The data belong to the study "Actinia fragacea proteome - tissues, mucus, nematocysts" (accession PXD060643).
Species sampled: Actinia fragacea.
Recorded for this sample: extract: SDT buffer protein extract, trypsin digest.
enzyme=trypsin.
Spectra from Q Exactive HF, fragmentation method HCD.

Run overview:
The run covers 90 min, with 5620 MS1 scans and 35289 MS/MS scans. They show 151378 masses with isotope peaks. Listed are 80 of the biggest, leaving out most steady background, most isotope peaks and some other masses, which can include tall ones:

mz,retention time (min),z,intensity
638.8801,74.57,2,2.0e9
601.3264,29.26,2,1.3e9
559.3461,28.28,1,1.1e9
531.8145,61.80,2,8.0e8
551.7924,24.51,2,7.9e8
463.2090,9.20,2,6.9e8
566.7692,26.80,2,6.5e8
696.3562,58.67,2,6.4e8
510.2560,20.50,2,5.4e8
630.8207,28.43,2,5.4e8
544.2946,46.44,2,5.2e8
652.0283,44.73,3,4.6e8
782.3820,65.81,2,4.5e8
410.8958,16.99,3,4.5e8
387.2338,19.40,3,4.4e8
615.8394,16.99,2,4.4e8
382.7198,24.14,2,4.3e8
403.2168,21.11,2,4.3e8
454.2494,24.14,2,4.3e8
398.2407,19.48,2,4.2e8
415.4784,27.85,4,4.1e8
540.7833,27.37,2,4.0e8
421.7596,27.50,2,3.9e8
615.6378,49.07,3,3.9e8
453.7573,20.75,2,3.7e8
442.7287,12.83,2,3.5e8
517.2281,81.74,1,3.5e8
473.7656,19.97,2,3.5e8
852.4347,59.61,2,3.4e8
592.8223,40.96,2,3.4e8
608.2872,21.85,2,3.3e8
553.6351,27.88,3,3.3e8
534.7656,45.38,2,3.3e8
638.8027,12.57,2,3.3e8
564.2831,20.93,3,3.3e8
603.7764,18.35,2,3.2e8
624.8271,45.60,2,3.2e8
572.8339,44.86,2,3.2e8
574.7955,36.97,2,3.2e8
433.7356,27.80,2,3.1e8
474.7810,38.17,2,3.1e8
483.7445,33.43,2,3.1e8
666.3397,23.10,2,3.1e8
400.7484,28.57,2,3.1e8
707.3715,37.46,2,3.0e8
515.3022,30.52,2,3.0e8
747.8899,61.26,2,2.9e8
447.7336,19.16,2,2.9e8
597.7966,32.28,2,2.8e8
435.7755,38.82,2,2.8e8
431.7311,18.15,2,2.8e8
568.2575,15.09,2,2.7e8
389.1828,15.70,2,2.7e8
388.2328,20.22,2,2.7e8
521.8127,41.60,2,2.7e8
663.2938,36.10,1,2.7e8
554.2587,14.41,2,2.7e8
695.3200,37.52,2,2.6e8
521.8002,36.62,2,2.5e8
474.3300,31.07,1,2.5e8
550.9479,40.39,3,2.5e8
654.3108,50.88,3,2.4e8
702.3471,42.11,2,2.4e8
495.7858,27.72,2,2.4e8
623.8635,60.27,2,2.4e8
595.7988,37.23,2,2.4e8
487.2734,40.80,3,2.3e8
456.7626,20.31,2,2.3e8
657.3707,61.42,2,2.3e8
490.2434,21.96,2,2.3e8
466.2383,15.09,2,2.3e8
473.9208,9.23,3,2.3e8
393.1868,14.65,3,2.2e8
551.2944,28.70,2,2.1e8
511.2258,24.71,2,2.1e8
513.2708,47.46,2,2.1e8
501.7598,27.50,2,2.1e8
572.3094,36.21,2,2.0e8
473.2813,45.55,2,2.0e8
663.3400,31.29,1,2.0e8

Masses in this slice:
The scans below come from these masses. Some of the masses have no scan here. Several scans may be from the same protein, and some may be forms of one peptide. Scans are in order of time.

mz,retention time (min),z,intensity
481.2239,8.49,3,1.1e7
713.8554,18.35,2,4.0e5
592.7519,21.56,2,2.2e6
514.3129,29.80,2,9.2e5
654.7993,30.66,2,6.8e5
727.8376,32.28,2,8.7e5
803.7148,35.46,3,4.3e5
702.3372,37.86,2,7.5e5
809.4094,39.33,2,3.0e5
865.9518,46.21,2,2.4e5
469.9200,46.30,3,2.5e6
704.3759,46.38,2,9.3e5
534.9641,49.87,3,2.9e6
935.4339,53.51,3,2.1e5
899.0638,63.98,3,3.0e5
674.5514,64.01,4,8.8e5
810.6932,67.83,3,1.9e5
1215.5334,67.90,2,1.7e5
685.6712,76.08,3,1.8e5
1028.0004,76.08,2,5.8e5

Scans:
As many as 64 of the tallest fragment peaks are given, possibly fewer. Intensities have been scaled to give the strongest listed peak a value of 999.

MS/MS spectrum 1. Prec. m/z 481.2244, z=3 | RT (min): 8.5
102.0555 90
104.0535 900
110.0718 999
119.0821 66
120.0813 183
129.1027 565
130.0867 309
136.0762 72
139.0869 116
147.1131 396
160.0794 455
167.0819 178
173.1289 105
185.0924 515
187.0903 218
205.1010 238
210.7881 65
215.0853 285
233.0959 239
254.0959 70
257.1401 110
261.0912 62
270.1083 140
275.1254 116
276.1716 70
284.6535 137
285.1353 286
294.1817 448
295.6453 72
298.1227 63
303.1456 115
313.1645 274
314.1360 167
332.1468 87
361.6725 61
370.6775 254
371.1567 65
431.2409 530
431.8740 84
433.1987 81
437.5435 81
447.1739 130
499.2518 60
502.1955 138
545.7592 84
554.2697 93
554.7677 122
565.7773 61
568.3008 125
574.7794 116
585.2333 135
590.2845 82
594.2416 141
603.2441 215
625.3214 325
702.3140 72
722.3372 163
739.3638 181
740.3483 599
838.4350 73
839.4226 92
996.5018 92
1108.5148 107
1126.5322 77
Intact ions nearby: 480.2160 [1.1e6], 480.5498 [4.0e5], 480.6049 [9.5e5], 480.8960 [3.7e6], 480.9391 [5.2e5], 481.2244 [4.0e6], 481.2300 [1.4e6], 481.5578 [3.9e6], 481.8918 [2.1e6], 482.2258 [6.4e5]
Candidates:
* KC(+57.02)RPDC(+57.02)GHFHK | 35%
* KC(+57.02)RPC(+57.02)DGHFHK | 25%
* none of these | 40%
Protein: Protein-serine O-palmitoleoyltransferase porcupine (LOC116297591, A0A6P8I9B9, Actinia tenebrosa), if the peptide is right
Explained peaks, assuming the first: {"147.1131": "y1", "431.2409": "y3", "568.3008": "y4", "284.6535": "y4(2+)", "625.3214": "y5", "313.1645": "y5(2+)", "129.1027": "y1-H2O", "130.0867": "y1-NH3", "110.0718": "imm H", "120.0813": "imm F"}

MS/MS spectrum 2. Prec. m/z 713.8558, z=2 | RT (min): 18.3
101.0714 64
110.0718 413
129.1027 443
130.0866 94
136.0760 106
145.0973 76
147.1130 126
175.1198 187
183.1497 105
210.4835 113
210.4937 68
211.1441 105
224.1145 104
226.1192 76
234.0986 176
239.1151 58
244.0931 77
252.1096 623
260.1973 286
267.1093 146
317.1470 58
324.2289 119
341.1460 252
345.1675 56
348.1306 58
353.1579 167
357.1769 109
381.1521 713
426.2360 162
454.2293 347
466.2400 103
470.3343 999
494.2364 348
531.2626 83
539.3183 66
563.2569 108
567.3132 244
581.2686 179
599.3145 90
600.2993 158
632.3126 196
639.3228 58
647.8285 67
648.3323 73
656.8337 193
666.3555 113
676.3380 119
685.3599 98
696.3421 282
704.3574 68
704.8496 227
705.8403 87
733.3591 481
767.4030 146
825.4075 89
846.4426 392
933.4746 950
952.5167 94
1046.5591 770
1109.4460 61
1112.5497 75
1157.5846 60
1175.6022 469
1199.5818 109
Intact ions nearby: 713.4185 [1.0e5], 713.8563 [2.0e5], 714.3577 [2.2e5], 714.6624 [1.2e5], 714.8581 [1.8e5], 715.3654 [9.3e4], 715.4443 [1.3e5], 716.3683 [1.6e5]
Candidates:
* GGHELSLTTGNAGGR | 99%
Protein: Superoxide dismutase [Cu-Zn] (LOC116305290, A0A6P8IZ04, Actinia tenebrosa)
Explained peaks: {"175.1198": "y1", "531.2626": "y6", "632.3126": "y7", "733.3591": "y8", "846.4426": "y9", "933.4746": "y10", "1046.5591": "y11", "1175.6022": "y12", "656.8337": "y13(2+)", "252.1096": "b3", "381.1521": "b4", "494.2364": "b5", "581.2686": "b6", "1157.5846": "y12-H2O", "647.8285": "y13-H2O(2+)", "234.0986": "b3-H2O", "563.2569": "b6-H2O", "676.3380": "b7-H2O", "224.1145": "a3", "353.1579": "a4", "466.2400": "a5", "704.8496": "precursor-H2O(2+)", "239.1151": "int(HE-CO)", "267.1093": "int(HE)", "110.0718": "imm H", "648.3323": "y13-H2O(2+)+i"}

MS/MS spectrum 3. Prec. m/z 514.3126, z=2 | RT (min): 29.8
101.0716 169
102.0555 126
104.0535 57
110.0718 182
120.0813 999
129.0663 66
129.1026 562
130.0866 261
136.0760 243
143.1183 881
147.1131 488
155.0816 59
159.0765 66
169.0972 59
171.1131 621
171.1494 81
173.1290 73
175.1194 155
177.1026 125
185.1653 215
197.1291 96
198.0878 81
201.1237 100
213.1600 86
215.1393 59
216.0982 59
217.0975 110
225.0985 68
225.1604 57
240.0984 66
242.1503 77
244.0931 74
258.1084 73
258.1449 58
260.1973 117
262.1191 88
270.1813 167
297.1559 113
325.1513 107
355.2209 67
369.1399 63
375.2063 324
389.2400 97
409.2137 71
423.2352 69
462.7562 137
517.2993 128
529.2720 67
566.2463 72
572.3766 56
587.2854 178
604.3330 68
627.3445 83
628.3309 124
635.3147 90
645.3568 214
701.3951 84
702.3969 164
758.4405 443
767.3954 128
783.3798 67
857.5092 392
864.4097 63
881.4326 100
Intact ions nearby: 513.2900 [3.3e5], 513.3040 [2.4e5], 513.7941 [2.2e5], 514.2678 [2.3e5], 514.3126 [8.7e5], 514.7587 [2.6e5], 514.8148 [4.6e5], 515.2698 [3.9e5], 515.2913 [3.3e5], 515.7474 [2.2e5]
Candidates:
* AVVLQQELK | 99%
Protein: Tropomyosin-like (LOC116302587, A0A6P8ILT1, Actinia tenebrosa)
Explained peaks: {"147.1131": "y1", "260.1973": "y2", "389.2400": "y3", "517.2993": "y4", "645.3568": "y5", "758.4405": "y6", "857.5092": "y7", "171.1131": "b2", "270.1813": "b3", "129.1026": "y1-H2O", "130.0866": "y1-NH3", "627.3445": "y5-H2O", "628.3309": "y5-NH3", "143.1183": "a2", "101.0716": "imm Q", "102.0555": "imm E"}

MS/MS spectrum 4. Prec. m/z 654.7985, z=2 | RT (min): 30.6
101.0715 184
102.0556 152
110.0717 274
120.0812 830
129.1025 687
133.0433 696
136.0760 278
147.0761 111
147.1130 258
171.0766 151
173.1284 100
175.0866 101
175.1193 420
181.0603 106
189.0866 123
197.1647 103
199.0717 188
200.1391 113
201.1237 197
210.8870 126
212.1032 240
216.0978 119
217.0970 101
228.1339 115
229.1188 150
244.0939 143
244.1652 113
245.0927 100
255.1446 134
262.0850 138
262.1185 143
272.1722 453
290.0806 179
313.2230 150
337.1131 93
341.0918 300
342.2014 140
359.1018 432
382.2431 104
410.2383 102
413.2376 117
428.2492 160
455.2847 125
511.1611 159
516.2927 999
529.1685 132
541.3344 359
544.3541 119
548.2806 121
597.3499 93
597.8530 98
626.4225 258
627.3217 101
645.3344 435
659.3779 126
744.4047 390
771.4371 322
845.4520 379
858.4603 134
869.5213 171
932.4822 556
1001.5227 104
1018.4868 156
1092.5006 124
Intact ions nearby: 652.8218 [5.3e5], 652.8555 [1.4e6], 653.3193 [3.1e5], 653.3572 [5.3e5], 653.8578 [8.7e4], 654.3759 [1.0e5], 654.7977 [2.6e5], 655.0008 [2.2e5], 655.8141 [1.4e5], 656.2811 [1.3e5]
Candidates:
* ESC(+57.02)STVEPFPR | 99%
Protein: Uncharacterized protein LOC116307340 (LOC116307340, A0A6P8J1G8, Actinia tenebrosa)
Explained peaks: {"175.1193": "y1", "272.1722": "y2", "516.2927": "y4", "645.3344": "y5", "744.4047": "y6", "845.4520": "y7", "932.4822": "y8", "255.1446": "y2-NH3", "627.3217": "y5-H2O", "199.0717": "b2-H2O", "359.1018": "b3-H2O", "102.0556": "a1", "189.0866": "a2", "120.0812": "imm F", "133.0433": "imm C(cam)"}

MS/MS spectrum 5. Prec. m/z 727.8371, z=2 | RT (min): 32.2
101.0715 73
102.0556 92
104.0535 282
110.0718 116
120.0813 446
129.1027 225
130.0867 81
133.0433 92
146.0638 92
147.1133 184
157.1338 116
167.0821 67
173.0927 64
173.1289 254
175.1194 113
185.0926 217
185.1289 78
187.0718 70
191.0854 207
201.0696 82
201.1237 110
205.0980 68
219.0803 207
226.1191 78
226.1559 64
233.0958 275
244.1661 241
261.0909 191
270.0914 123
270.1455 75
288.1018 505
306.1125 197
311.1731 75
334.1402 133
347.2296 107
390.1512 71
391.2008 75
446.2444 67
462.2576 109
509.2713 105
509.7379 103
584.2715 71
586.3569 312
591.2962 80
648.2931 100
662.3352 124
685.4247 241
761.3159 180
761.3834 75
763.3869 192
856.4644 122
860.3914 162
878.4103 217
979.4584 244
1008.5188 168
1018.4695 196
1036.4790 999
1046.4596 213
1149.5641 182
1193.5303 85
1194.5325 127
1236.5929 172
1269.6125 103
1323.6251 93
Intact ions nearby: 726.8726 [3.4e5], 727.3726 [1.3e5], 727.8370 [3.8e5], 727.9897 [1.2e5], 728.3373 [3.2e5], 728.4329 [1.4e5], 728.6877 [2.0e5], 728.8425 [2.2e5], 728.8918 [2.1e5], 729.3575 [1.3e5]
Candidates:
* MSSLGTDTAEDSIK | 99%
Protein: Prefoldin subunit 3 (LOC116286305, A0A6P8H7D5, Actinia tenebrosa)
Explained peaks: {"147.1133": "y1", "347.2296": "y3", "462.2576": "y4", "591.2962": "y5", "662.3352": "y6", "763.3869": "y7", "878.4103": "y8", "979.4584": "y9", "1036.4790": "y10", "1149.5641": "y11", "1236.5929": "y12", "1323.6251": "y13", "219.0803": "b2", "306.1125": "b3", "129.1027": "y1-H2O", "130.0867": "y1-NH3", "860.3914": "y8-H2O", "1018.4695": "y10-H2O", "509.7379": "y10-H2O(2+)", "201.0696": "b2-H2O", "288.1018": "b3-H2O", "191.0854": "a2", "173.0927": "int(TA)", "173.1289": "int(SL-CO)", "201.1237": "int(SL)", "102.0556": "imm E", "104.0535": "imm M"}

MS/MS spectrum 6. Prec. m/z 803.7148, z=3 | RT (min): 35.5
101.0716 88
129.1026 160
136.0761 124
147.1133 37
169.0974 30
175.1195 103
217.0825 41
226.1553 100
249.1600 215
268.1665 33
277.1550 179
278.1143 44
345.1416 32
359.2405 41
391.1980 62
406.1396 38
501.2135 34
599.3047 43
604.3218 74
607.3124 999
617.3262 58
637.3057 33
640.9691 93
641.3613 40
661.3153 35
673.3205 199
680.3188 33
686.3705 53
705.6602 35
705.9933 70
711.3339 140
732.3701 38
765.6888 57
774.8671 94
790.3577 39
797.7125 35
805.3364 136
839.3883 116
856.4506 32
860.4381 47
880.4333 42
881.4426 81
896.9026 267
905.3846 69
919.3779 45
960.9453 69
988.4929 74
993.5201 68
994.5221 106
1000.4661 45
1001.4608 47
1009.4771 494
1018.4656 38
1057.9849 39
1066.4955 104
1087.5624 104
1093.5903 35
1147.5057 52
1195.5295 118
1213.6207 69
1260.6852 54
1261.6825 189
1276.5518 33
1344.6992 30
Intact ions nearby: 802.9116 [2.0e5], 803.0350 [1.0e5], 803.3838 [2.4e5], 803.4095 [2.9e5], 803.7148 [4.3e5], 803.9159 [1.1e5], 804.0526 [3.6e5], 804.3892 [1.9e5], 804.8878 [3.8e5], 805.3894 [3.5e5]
Candidates:
* LYNPKDEGYDPVERDEEIAR selected as M+1 | 90%
Protein: Nucleobindin-2-like (LOC116300255, A0A6P8IEY0, Actinia tenebrosa)
Explained peaks: {"175.1195": "y1", "359.2405": "y3", "617.3262": "y5", "1213.6207": "y10", "607.3124": "y10(2+)", "774.8671": "y13(2+)", "839.3883": "y14(2+)", "896.9026": "y15(2+)", "1009.4771": "y17(2+)", "673.3205": "y17(3+)", "1066.4955": "y18(2+)", "711.3339": "y18(3+)", "765.6888": "y19(3+)", "277.1550": "b2", "391.1980": "b3", "1195.5295": "b10", "1000.4661": "y8-NH3", "1057.9849": "y18-NH3(2+)", "249.1600": "a2", "797.7125": "precursor-NH3(3+)", "226.1553": "int(PK)", "278.1143": "int(YN)", "136.0761": "imm Y", "1001.4608": "y8-NH3+i"}

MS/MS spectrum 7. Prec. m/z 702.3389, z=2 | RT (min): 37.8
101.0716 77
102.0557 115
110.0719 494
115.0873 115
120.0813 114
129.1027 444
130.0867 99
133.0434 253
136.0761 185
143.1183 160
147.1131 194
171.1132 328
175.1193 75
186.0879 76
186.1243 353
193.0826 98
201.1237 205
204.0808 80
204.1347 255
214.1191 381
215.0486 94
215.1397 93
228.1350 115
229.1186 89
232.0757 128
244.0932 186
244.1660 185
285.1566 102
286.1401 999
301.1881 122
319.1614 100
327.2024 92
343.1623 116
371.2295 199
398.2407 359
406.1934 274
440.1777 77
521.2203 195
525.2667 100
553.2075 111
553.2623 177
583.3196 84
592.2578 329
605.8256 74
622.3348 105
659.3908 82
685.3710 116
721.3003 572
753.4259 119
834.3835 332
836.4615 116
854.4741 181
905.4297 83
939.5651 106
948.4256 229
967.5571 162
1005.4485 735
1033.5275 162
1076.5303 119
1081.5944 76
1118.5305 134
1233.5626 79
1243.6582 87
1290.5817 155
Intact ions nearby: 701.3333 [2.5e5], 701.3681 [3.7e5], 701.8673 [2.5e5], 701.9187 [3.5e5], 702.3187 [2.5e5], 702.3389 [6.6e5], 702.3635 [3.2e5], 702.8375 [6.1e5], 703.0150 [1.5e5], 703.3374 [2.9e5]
Candidates:
* LGDLGNIEADSDGK | 99%
Protein: Superoxide dismutase [Cu-Zn] (LOC116305290, A0A6P8IZ04, Actinia tenebrosa)
Explained peaks: {"147.1131": "y1", "204.1347": "y2", "319.1614": "y3", "406.1934": "y4", "521.2203": "y5", "592.2578": "y6", "721.3003": "y7", "834.3835": "y8", "948.4256": "y9", "1005.4485": "y10", "1118.5305": "y11", "1233.5626": "y12", "1290.5817": "y13", "171.1132": "b2", "286.1401": "b3", "129.1027": "y1-H2O", "130.0867": "y1-NH3", "186.1243": "y2-H2O", "553.2623": "b6-NH3", "143.1183": "a2", "201.1237": "int(DL-CO)", "228.1350": "int(NI)", "229.1186": "int(DL)", "285.1566": "int(LGN)", "343.1623": "int(GDLG)", "398.2407": "int(LGNI)", "102.0557": "imm E"}

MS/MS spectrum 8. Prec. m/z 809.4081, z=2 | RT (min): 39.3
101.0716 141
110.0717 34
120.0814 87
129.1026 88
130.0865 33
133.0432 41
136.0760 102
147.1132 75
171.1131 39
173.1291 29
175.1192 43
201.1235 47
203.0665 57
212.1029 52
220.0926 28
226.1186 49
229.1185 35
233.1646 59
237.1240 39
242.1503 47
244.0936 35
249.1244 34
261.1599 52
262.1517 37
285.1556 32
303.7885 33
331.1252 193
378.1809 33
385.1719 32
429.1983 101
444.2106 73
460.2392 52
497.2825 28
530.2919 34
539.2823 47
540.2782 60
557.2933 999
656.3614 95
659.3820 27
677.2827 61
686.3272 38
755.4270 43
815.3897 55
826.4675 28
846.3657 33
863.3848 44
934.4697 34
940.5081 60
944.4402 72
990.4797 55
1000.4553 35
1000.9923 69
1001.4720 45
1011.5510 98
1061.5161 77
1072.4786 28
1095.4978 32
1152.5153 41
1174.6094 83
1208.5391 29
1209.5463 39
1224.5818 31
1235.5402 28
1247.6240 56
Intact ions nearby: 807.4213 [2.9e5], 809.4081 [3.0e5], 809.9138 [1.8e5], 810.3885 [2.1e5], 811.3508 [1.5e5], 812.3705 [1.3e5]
Candidates:
* SDQLYANAVVPPSEK | 99%
Protein: Prefoldin subunit 3 (LOC116286305, A0A6P8H7D5, Actinia tenebrosa)
Explained peaks: {"147.1132": "y1", "460.2392": "y4", "557.2933": "y5", "656.3614": "y6", "755.4270": "y7", "826.4675": "y8", "940.5081": "y9", "1011.5510": "y10", "1174.6094": "y11", "203.0665": "b2", "331.1252": "b3", "444.2106": "b4", "863.3848": "b8", "1061.5161": "b10", "129.1026": "y1-H2O", "130.0865": "y1-NH3", "539.2823": "y5-H2O", "846.3657": "b8-NH3", "944.4402": "b9-H2O", "171.1131": "int(AV)", "242.1503": "int(QL)", "244.0936": "int(DQ)", "285.1556": "int(NAV)", "101.0716": "imm Q", "136.0760": "imm Y"}

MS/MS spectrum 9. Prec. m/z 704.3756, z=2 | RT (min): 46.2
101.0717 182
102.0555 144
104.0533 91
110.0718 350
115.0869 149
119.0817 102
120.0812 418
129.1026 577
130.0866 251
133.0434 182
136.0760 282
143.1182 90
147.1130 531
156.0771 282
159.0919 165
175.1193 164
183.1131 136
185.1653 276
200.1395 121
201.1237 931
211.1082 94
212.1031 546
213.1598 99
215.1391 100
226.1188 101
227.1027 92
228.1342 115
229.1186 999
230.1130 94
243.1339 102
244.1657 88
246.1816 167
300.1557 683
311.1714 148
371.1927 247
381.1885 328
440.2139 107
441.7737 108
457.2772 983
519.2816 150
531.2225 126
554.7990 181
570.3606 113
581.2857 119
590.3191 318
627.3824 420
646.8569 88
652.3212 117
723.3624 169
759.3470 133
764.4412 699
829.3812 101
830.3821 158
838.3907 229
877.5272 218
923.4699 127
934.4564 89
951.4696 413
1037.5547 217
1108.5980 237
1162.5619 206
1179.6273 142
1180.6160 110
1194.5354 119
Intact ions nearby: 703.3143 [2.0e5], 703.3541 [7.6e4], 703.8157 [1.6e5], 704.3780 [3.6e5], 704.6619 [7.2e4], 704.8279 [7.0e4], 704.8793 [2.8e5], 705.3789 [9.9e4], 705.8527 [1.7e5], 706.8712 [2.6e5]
Candidates:
* DLAAC(+57.02)IHGLPNVK | 99%
Protein: Isocitrate dehydrogenase [NADP] (LOC116303639, A0A6P8IQ88, Actinia tenebrosa)
Explained peaks: {"147.1130": "y1", "246.1816": "y2", "457.2772": "y4", "570.3606": "y5", "627.3824": "y6", "764.4412": "y7", "877.5272": "y8", "1037.5547": "y9", "519.2816": "y9(2+)", "1108.5980": "y10", "554.7990": "y10(2+)", "1179.6273": "y11", "590.3191": "y11(2+)", "646.8569": "y12(2+)", "229.1186": "b2", "300.1557": "b3", "371.1927": "b4", "531.2225": "b5", "838.3907": "b8", "951.4696": "b9", "1162.5619": "b11", "129.1026": "y1-H2O", "130.0866": "y1-NH3", "211.1082": "b2-H2O", "201.1237": "a2", "212.1031": "int(PN)", "311.1714": "int(PNV)", "110.0718": "imm H", "133.0434": "imm C(cam)"}

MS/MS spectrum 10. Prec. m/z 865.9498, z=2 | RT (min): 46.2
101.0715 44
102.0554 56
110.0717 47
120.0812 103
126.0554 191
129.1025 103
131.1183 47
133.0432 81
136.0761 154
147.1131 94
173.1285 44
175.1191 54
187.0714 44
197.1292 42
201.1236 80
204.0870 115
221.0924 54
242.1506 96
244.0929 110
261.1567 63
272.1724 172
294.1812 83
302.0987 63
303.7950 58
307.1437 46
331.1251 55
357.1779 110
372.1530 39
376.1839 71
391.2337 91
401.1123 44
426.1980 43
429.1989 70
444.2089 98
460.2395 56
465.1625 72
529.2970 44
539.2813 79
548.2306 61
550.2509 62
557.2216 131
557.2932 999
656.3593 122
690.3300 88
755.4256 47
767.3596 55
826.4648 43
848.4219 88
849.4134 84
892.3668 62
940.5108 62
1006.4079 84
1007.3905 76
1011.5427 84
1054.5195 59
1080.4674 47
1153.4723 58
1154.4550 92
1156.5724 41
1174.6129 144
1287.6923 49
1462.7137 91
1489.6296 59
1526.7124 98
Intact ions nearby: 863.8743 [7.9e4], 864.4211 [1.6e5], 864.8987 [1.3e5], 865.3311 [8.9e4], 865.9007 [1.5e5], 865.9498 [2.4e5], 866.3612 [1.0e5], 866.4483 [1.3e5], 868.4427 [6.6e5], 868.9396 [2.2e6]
Relative to scan 8, this peptide measures about 113.08 Da heavier. Recurring here: that scan's y1, y4, y6, y7, y8, y9 and y10. Shifted by that mass: scan 8's b3 to 444.2089 (b4 here), b4 to 557.2932 (b5 here), b10 to 1174.6129 (b11 here), y11 to 1287.6923 (y12 here).
Candidates:
* LSDQLYANAVVPPSEK | 99%
Protein: Prefoldin subunit 3 (LOC116286305, A0A6P8H7D5, Actinia tenebrosa)
Explained peaks: {"147.1131": "y1", "460.2395": "y4", "656.3593": "y6", "755.4256": "y7", "826.4648": "y8", "940.5108": "y9", "1011.5427": "y10", "1287.6923": "y12", "201.1236": "b2", "444.2089": "b4", "557.2932": "b5", "1174.6129": "b11", "129.1025": "y1-H2O", "426.1980": "b4-H2O", "539.2813": "b5-H2O", "173.1285": "a2", "529.2970": "a5", "294.1812": "int(VPP)", "331.1251": "int(SDQ)", "357.1779": "int(DQL)", "101.0715": "imm Q", "102.0554": "imm E", "136.0761": "imm Y"}

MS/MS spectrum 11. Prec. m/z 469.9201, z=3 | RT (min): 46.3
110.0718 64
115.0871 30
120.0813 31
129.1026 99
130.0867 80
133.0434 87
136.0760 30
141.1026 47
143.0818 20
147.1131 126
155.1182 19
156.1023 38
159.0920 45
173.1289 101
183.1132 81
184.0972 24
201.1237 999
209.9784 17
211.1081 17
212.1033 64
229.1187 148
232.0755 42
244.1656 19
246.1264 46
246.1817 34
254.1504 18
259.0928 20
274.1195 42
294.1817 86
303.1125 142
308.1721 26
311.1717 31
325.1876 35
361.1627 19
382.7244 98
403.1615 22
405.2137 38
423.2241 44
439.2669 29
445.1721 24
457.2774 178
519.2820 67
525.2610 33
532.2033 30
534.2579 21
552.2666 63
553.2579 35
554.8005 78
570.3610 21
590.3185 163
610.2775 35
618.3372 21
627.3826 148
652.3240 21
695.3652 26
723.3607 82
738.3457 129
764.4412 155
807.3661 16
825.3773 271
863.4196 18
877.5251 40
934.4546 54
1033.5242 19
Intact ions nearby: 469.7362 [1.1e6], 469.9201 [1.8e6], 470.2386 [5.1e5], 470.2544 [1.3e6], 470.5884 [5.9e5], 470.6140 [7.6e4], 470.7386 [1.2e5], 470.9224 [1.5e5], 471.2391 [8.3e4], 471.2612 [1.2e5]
Same neutral mass as scan 9, in a different charge state and at about the same time. Shared peaks include scan 9's y4, y5, y6, y7, y8, y9(2+), y10(2+) and y11(2+).
Candidates:
* DLAAC(+57.02)IHGLPNVK | 99%
Protein: Isocitrate dehydrogenase [NADP] (LOC116303639, A0A6P8IQ88, Actinia tenebrosa)
Explained peaks: {"147.1131": "y1", "246.1817": "y2", "457.2774": "y4", "570.3610": "y5", "627.3826": "y6", "764.4412": "y7", "382.7244": "y7(2+)", "877.5251": "y8", "439.2669": "y8(2+)", "519.2820": "y9(2+)", "554.8005": "y10(2+)", "590.3185": "y11(2+)", "229.1187": "b2", "129.1026": "y1-H2O", "130.0867": "y1-NH3", "211.1081": "b2-H2O", "201.1237": "a2", "115.0871": "int(AA-CO)", "143.0818": "int(AA)", "212.1033": "int(PN)", "232.0755": "int(AC(+57.02))", "246.1264": "int(C(+57.02)I-CO)", "274.1195": "int(C(+57.02)I)", "303.1125": "int(AAC(+57.02))", "308.1721": "int(IHG)", "311.1717": "int(PNV)", "325.1876": "int(LPN)", "110.0718": "imm H", "133.0434": "imm C(cam)"}

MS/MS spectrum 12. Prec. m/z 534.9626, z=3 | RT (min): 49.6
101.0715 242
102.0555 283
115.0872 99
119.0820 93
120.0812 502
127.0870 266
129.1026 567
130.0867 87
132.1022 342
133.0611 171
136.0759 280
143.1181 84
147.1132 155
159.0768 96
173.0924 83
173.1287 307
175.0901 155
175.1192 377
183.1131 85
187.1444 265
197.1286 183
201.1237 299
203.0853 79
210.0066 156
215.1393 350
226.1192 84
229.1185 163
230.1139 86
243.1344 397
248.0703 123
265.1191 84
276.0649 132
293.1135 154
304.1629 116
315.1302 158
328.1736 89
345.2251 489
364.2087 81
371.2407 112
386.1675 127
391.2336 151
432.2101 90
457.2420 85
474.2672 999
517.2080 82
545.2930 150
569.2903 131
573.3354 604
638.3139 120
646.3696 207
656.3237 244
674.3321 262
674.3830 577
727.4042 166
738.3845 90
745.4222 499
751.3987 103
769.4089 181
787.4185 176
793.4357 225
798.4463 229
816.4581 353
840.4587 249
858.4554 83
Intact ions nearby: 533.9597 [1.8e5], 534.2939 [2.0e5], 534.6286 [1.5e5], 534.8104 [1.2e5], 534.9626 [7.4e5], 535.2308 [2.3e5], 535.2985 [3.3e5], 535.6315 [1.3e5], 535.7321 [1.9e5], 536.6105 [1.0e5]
Candidates:
* ELKTDSIAATVEGLR | 99%
Protein: Lysosome-associated membrane glycoprotein 5 (LOC116291686, A0A6P8HQ03, Actinia tenebrosa)
Explained peaks: {"175.1192": "y1", "345.2251": "y3", "474.2672": "y4", "573.3354": "y5", "674.3830": "y6", "745.4222": "y7", "816.4581": "y8", "243.1344": "b2", "674.3321": "b6", "787.4185": "b7", "858.4554": "b8", "457.2420": "y4-NH3", "727.4042": "y7-H2O", "364.2087": "y7-H2O(2+)", "798.4463": "y8-H2O", "569.2903": "b5-H2O", "656.3237": "b6-H2O", "769.4089": "b7-H2O", "102.0555": "a1", "215.1393": "a2", "173.0924": "int(AT)", "173.1287": "int(SI-CO)", "183.1131": "int(SI-H2O)", "201.1237": "int(SI)", "229.1185": "int(VE)", "432.2101": "int(KTDS)"}

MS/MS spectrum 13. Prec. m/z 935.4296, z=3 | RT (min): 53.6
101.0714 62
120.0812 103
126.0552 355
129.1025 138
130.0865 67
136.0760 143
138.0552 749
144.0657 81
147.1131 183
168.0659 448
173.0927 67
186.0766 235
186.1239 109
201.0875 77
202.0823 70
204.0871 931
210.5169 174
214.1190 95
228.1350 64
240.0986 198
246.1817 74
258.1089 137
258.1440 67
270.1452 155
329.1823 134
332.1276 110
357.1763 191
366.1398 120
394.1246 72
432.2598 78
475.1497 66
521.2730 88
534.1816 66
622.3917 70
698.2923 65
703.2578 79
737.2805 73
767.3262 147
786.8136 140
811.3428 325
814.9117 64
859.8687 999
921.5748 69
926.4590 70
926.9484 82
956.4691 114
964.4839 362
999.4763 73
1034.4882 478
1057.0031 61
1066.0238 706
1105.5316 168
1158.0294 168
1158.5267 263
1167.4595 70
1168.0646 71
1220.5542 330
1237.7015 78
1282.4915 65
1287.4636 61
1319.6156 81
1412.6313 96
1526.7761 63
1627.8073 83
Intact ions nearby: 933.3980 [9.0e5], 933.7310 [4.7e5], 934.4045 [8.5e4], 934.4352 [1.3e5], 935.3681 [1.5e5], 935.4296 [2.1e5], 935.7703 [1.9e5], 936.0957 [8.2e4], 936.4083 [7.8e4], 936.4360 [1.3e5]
Candidates: not identified

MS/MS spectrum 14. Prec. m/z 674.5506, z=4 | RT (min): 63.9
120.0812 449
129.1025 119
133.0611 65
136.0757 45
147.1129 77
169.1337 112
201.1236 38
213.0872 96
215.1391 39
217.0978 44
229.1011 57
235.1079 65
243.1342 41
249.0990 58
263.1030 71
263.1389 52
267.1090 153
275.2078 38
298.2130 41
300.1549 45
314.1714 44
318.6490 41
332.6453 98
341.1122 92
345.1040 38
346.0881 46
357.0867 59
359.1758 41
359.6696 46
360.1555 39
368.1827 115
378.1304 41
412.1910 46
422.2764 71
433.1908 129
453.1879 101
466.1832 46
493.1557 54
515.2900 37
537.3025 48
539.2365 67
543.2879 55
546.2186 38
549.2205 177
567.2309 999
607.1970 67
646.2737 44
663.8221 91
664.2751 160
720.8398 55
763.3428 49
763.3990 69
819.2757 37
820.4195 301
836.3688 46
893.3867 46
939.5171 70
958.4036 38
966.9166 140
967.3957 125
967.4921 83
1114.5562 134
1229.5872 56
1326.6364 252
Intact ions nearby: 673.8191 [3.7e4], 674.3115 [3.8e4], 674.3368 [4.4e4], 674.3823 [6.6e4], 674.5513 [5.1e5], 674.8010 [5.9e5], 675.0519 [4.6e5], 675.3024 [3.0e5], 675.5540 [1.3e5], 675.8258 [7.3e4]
Candidates:
* EHWNPVFDDDNPDFFGPEDFKK | 99%
Protein: Nucleobindin-2-like (LOC116300255, A0A6P8IEY0, Actinia tenebrosa)
Explained peaks: {"147.1129": "y1", "275.2078": "y2", "422.2764": "y3", "537.3025": "y4", "763.3990": "y6", "820.4195": "y7", "967.4921": "y8", "1114.5562": "y9", "1229.5872": "y10", "1326.6364": "y11", "663.8221": "y11(2+)", "720.8398": "y12(2+)", "893.3867": "y15(2+)", "966.9166": "y16(2+)", "267.1090": "b2", "453.1879": "b3", "567.2309": "b4", "332.6453": "b5(2+)", "129.1025": "y1-H2O", "958.4036": "y16-NH3(2+)", "249.0990": "b2-H2O", "549.2205": "b4-H2O", "646.2737": "b5-H2O", "539.2365": "a4", "213.0872": "int(PD)", "235.1079": "int(FD-CO)", "263.1030": "int(FD)", "345.1040": "int(DDN)", "346.0881": "int(DDD)", "360.1555": "int(PDF)", "378.1304": "int(FDD)", "493.1557": "int(FDDD)", "120.0812": "imm F"}

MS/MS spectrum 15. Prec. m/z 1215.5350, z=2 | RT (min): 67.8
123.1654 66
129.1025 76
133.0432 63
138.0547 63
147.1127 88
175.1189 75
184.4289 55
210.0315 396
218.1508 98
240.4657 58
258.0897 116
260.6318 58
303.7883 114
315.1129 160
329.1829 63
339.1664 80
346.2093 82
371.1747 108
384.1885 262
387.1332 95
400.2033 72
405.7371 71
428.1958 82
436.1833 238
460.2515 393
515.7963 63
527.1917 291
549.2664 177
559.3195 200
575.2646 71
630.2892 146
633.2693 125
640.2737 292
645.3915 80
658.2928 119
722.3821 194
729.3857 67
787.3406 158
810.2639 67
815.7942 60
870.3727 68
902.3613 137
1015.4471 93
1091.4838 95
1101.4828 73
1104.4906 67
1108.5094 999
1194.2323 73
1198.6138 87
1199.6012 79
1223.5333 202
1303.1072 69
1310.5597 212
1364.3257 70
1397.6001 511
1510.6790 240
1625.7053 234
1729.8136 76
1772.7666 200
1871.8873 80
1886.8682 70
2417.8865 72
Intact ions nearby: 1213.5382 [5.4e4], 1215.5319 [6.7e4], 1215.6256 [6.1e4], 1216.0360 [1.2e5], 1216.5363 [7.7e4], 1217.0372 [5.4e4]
Candidates:
* ETGPC(+57.02)LFDLSSDPC(+57.02)EYVNQAK | 99%
Protein: Arylsulfatase I-like (LOC116287081, A0A6P8H1M5, Actinia tenebrosa)
Explained peaks: {"147.1127": "y1", "218.1508": "y2", "346.2093": "y3", "460.2515": "y4", "559.3195": "y5", "722.3821": "y6", "1108.5094": "y9", "1223.5333": "y10", "1310.5597": "y11", "1397.6001": "y12", "1510.6790": "y13", "1625.7053": "y14", "1772.7666": "y15", "658.2928": "b6", "129.1025": "y1-H2O", "329.1829": "y3-NH3", "1091.4838": "y9-NH3", "527.1917": "b5-H2O", "640.2737": "b6-H2O", "787.3406": "b7-H2O", "902.3613": "b8-H2O", "1015.4471": "b9-H2O", "630.2892": "a6", "258.0897": "int(PC(+57.02))", "315.1129": "int(GPC(+57.02))", "371.1747": "int(PC(+57.02)L)", "387.1332": "int(PC(+57.02)E)", "428.1958": "int(GPC(+57.02)L)", "633.2693": "int(PC(+57.02)LFD)", "133.0432": "imm C(cam)"}

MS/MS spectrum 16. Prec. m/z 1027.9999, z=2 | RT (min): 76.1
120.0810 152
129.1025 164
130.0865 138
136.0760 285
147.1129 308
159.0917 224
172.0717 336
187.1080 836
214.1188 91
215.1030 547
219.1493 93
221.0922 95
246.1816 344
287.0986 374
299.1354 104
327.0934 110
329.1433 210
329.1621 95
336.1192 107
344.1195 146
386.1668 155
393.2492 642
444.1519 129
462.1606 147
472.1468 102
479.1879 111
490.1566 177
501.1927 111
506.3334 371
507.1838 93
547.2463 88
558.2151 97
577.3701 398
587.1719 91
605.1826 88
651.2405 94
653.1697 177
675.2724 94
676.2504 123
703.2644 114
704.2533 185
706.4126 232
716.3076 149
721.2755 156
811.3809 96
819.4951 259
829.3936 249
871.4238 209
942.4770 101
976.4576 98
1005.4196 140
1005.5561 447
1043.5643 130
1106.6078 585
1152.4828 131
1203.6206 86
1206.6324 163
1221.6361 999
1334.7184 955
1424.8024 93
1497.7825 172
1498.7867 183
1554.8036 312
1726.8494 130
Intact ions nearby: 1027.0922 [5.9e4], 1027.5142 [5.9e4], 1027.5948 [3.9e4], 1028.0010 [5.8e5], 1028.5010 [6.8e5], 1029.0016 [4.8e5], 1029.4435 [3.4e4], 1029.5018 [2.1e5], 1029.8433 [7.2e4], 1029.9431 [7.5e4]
Candidates:
* DVNGDGYLDTGELEALFVK | 99%
Protein: Nucleobindin-2-like (LOC116300255, A0A6P8IEY0, Actinia tenebrosa)
Explained peaks: {"147.1129": "y1", "246.1816": "y2", "393.2492": "y3", "506.3334": "y4", "577.3701": "y5", "706.4126": "y6", "819.4951": "y7", "1005.5561": "y9", "1106.6078": "y10", "1221.6361": "y11", "1334.7184": "y12", "1497.7825": "y13", "1554.8036": "y14", "1726.8494": "y16", "215.1030": "b2", "329.1433": "b3", "386.1668": "b4", "501.1927": "b5", "558.2151": "b6", "721.2755": "b7", "129.1025": "y1-H2O", "130.0865": "y1-NH3", "1203.6206": "y11-H2O", "703.2644": "b7-H2O", "704.2533": "b7-NH3", "187.1080": "a2", "172.0717": "int(NG)", "214.1188": "int(VN)", "221.0922": "int(GY)", "287.0986": "int(NGD)", "336.1192": "int(DGY)", "344.1195": "int(NGDG)", "120.0810": "imm F", "136.0760": "imm Y", "1498.7867": "y13+i"}

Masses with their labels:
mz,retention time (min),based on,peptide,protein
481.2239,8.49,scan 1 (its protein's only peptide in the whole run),KC(+57.02)RPDC(+57.02)GHFHK (only a guess),"Protein-serine O-palmitoleoyltransferase porcupine (A0A6P8I9B9), if the peptide is right (rests on one peptide)"
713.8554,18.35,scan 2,GGHELSLTTGNAGGR,Superoxide dismutase [Cu-Zn] (A0A6P8IZ04)
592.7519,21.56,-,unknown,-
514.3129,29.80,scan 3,AVVLQQELK,Tropomyosin-like (A0A6P8ILT1)
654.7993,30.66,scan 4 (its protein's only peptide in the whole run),ESC(+57.02)STVEPFPR,Uncharacterized protein LOC116307340 (A0A6P8J1G8) (rests on one peptide)
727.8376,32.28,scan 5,MSSLGTDTAEDSIK,Prefoldin subunit 3 (A0A6P8H7D5)
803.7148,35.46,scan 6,LYNPKDEGYDPVERDEEIAR selected as M+1,Nucleobindin-2-like (A0A6P8IEY0)
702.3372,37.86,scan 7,LGDLGNIEADSDGK,Superoxide dismutase [Cu-Zn] (A0A6P8IZ04)
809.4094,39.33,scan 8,SDQLYANAVVPPSEK,Prefoldin subunit 3 (A0A6P8H7D5)
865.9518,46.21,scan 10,LSDQLYANAVVPPSEK,Prefoldin subunit 3 (A0A6P8H7D5)
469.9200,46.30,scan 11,DLAAC(+57.02)IHGLPNVK,Isocitrate dehydrogenase [NADP] (A0A6P8IQ88)
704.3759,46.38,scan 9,DLAAC(+57.02)IHGLPNVK,Isocitrate dehydrogenase [NADP] (A0A6P8IQ88)
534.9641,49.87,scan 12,ELKTDSIAATVEGLR,Lysosome-associated membrane glycoprotein 5 (A0A6P8HQ03)
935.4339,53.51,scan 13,unknown,-
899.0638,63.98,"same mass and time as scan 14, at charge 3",EHWNPVFDDDNPDFFGPEDFKK,Nucleobindin-2-like (A0A6P8IEY0)
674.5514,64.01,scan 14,EHWNPVFDDDNPDFFGPEDFKK,Nucleobindin-2-like (A0A6P8IEY0)
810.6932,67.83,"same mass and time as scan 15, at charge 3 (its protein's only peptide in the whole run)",ETGPC(+57.02)LFDLSSDPC(+57.02)EYVNQAK,Arylsulfatase I-like (A0A6P8H1M5) (rests on one peptide)
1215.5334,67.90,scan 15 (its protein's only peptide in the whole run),ETGPC(+57.02)LFDLSSDPC(+57.02)EYVNQAK,Arylsulfatase I-like (A0A6P8H1M5) (rests on one peptide)
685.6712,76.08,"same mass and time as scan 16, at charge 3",DVNGDGYLDTGELEALFVK,Nucleobindin-2-like (A0A6P8IEY0)
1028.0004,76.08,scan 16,DVNGDGYLDTGELEALFVK,Nucleobindin-2-like (A0A6P8IEY0)

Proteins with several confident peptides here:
- Scans 2 and 7: 2 peptides of Superoxide dismutase [Cu-Zn] (LOC116305290, A0A6P8IZ04, Actinia tenebrosa). These scans cover residues 80-93 and 128-142 of its 152 residues.
- Scans 5, 8 and 10: 3 peptides of Prefoldin subunit 3 (LOC116286305, A0A6P8H7D5, Actinia tenebrosa). These scans cover residues 47-60 and 114-129 of its 201 residues.
- Scans 6, 14 and 16: 3 peptides of Nucleobindin-2-like (LOC116300255, A0A6P8IEY0, Actinia tenebrosa). These scans cover residues 120-141, 239-257 and 262-281 of its 373 residues.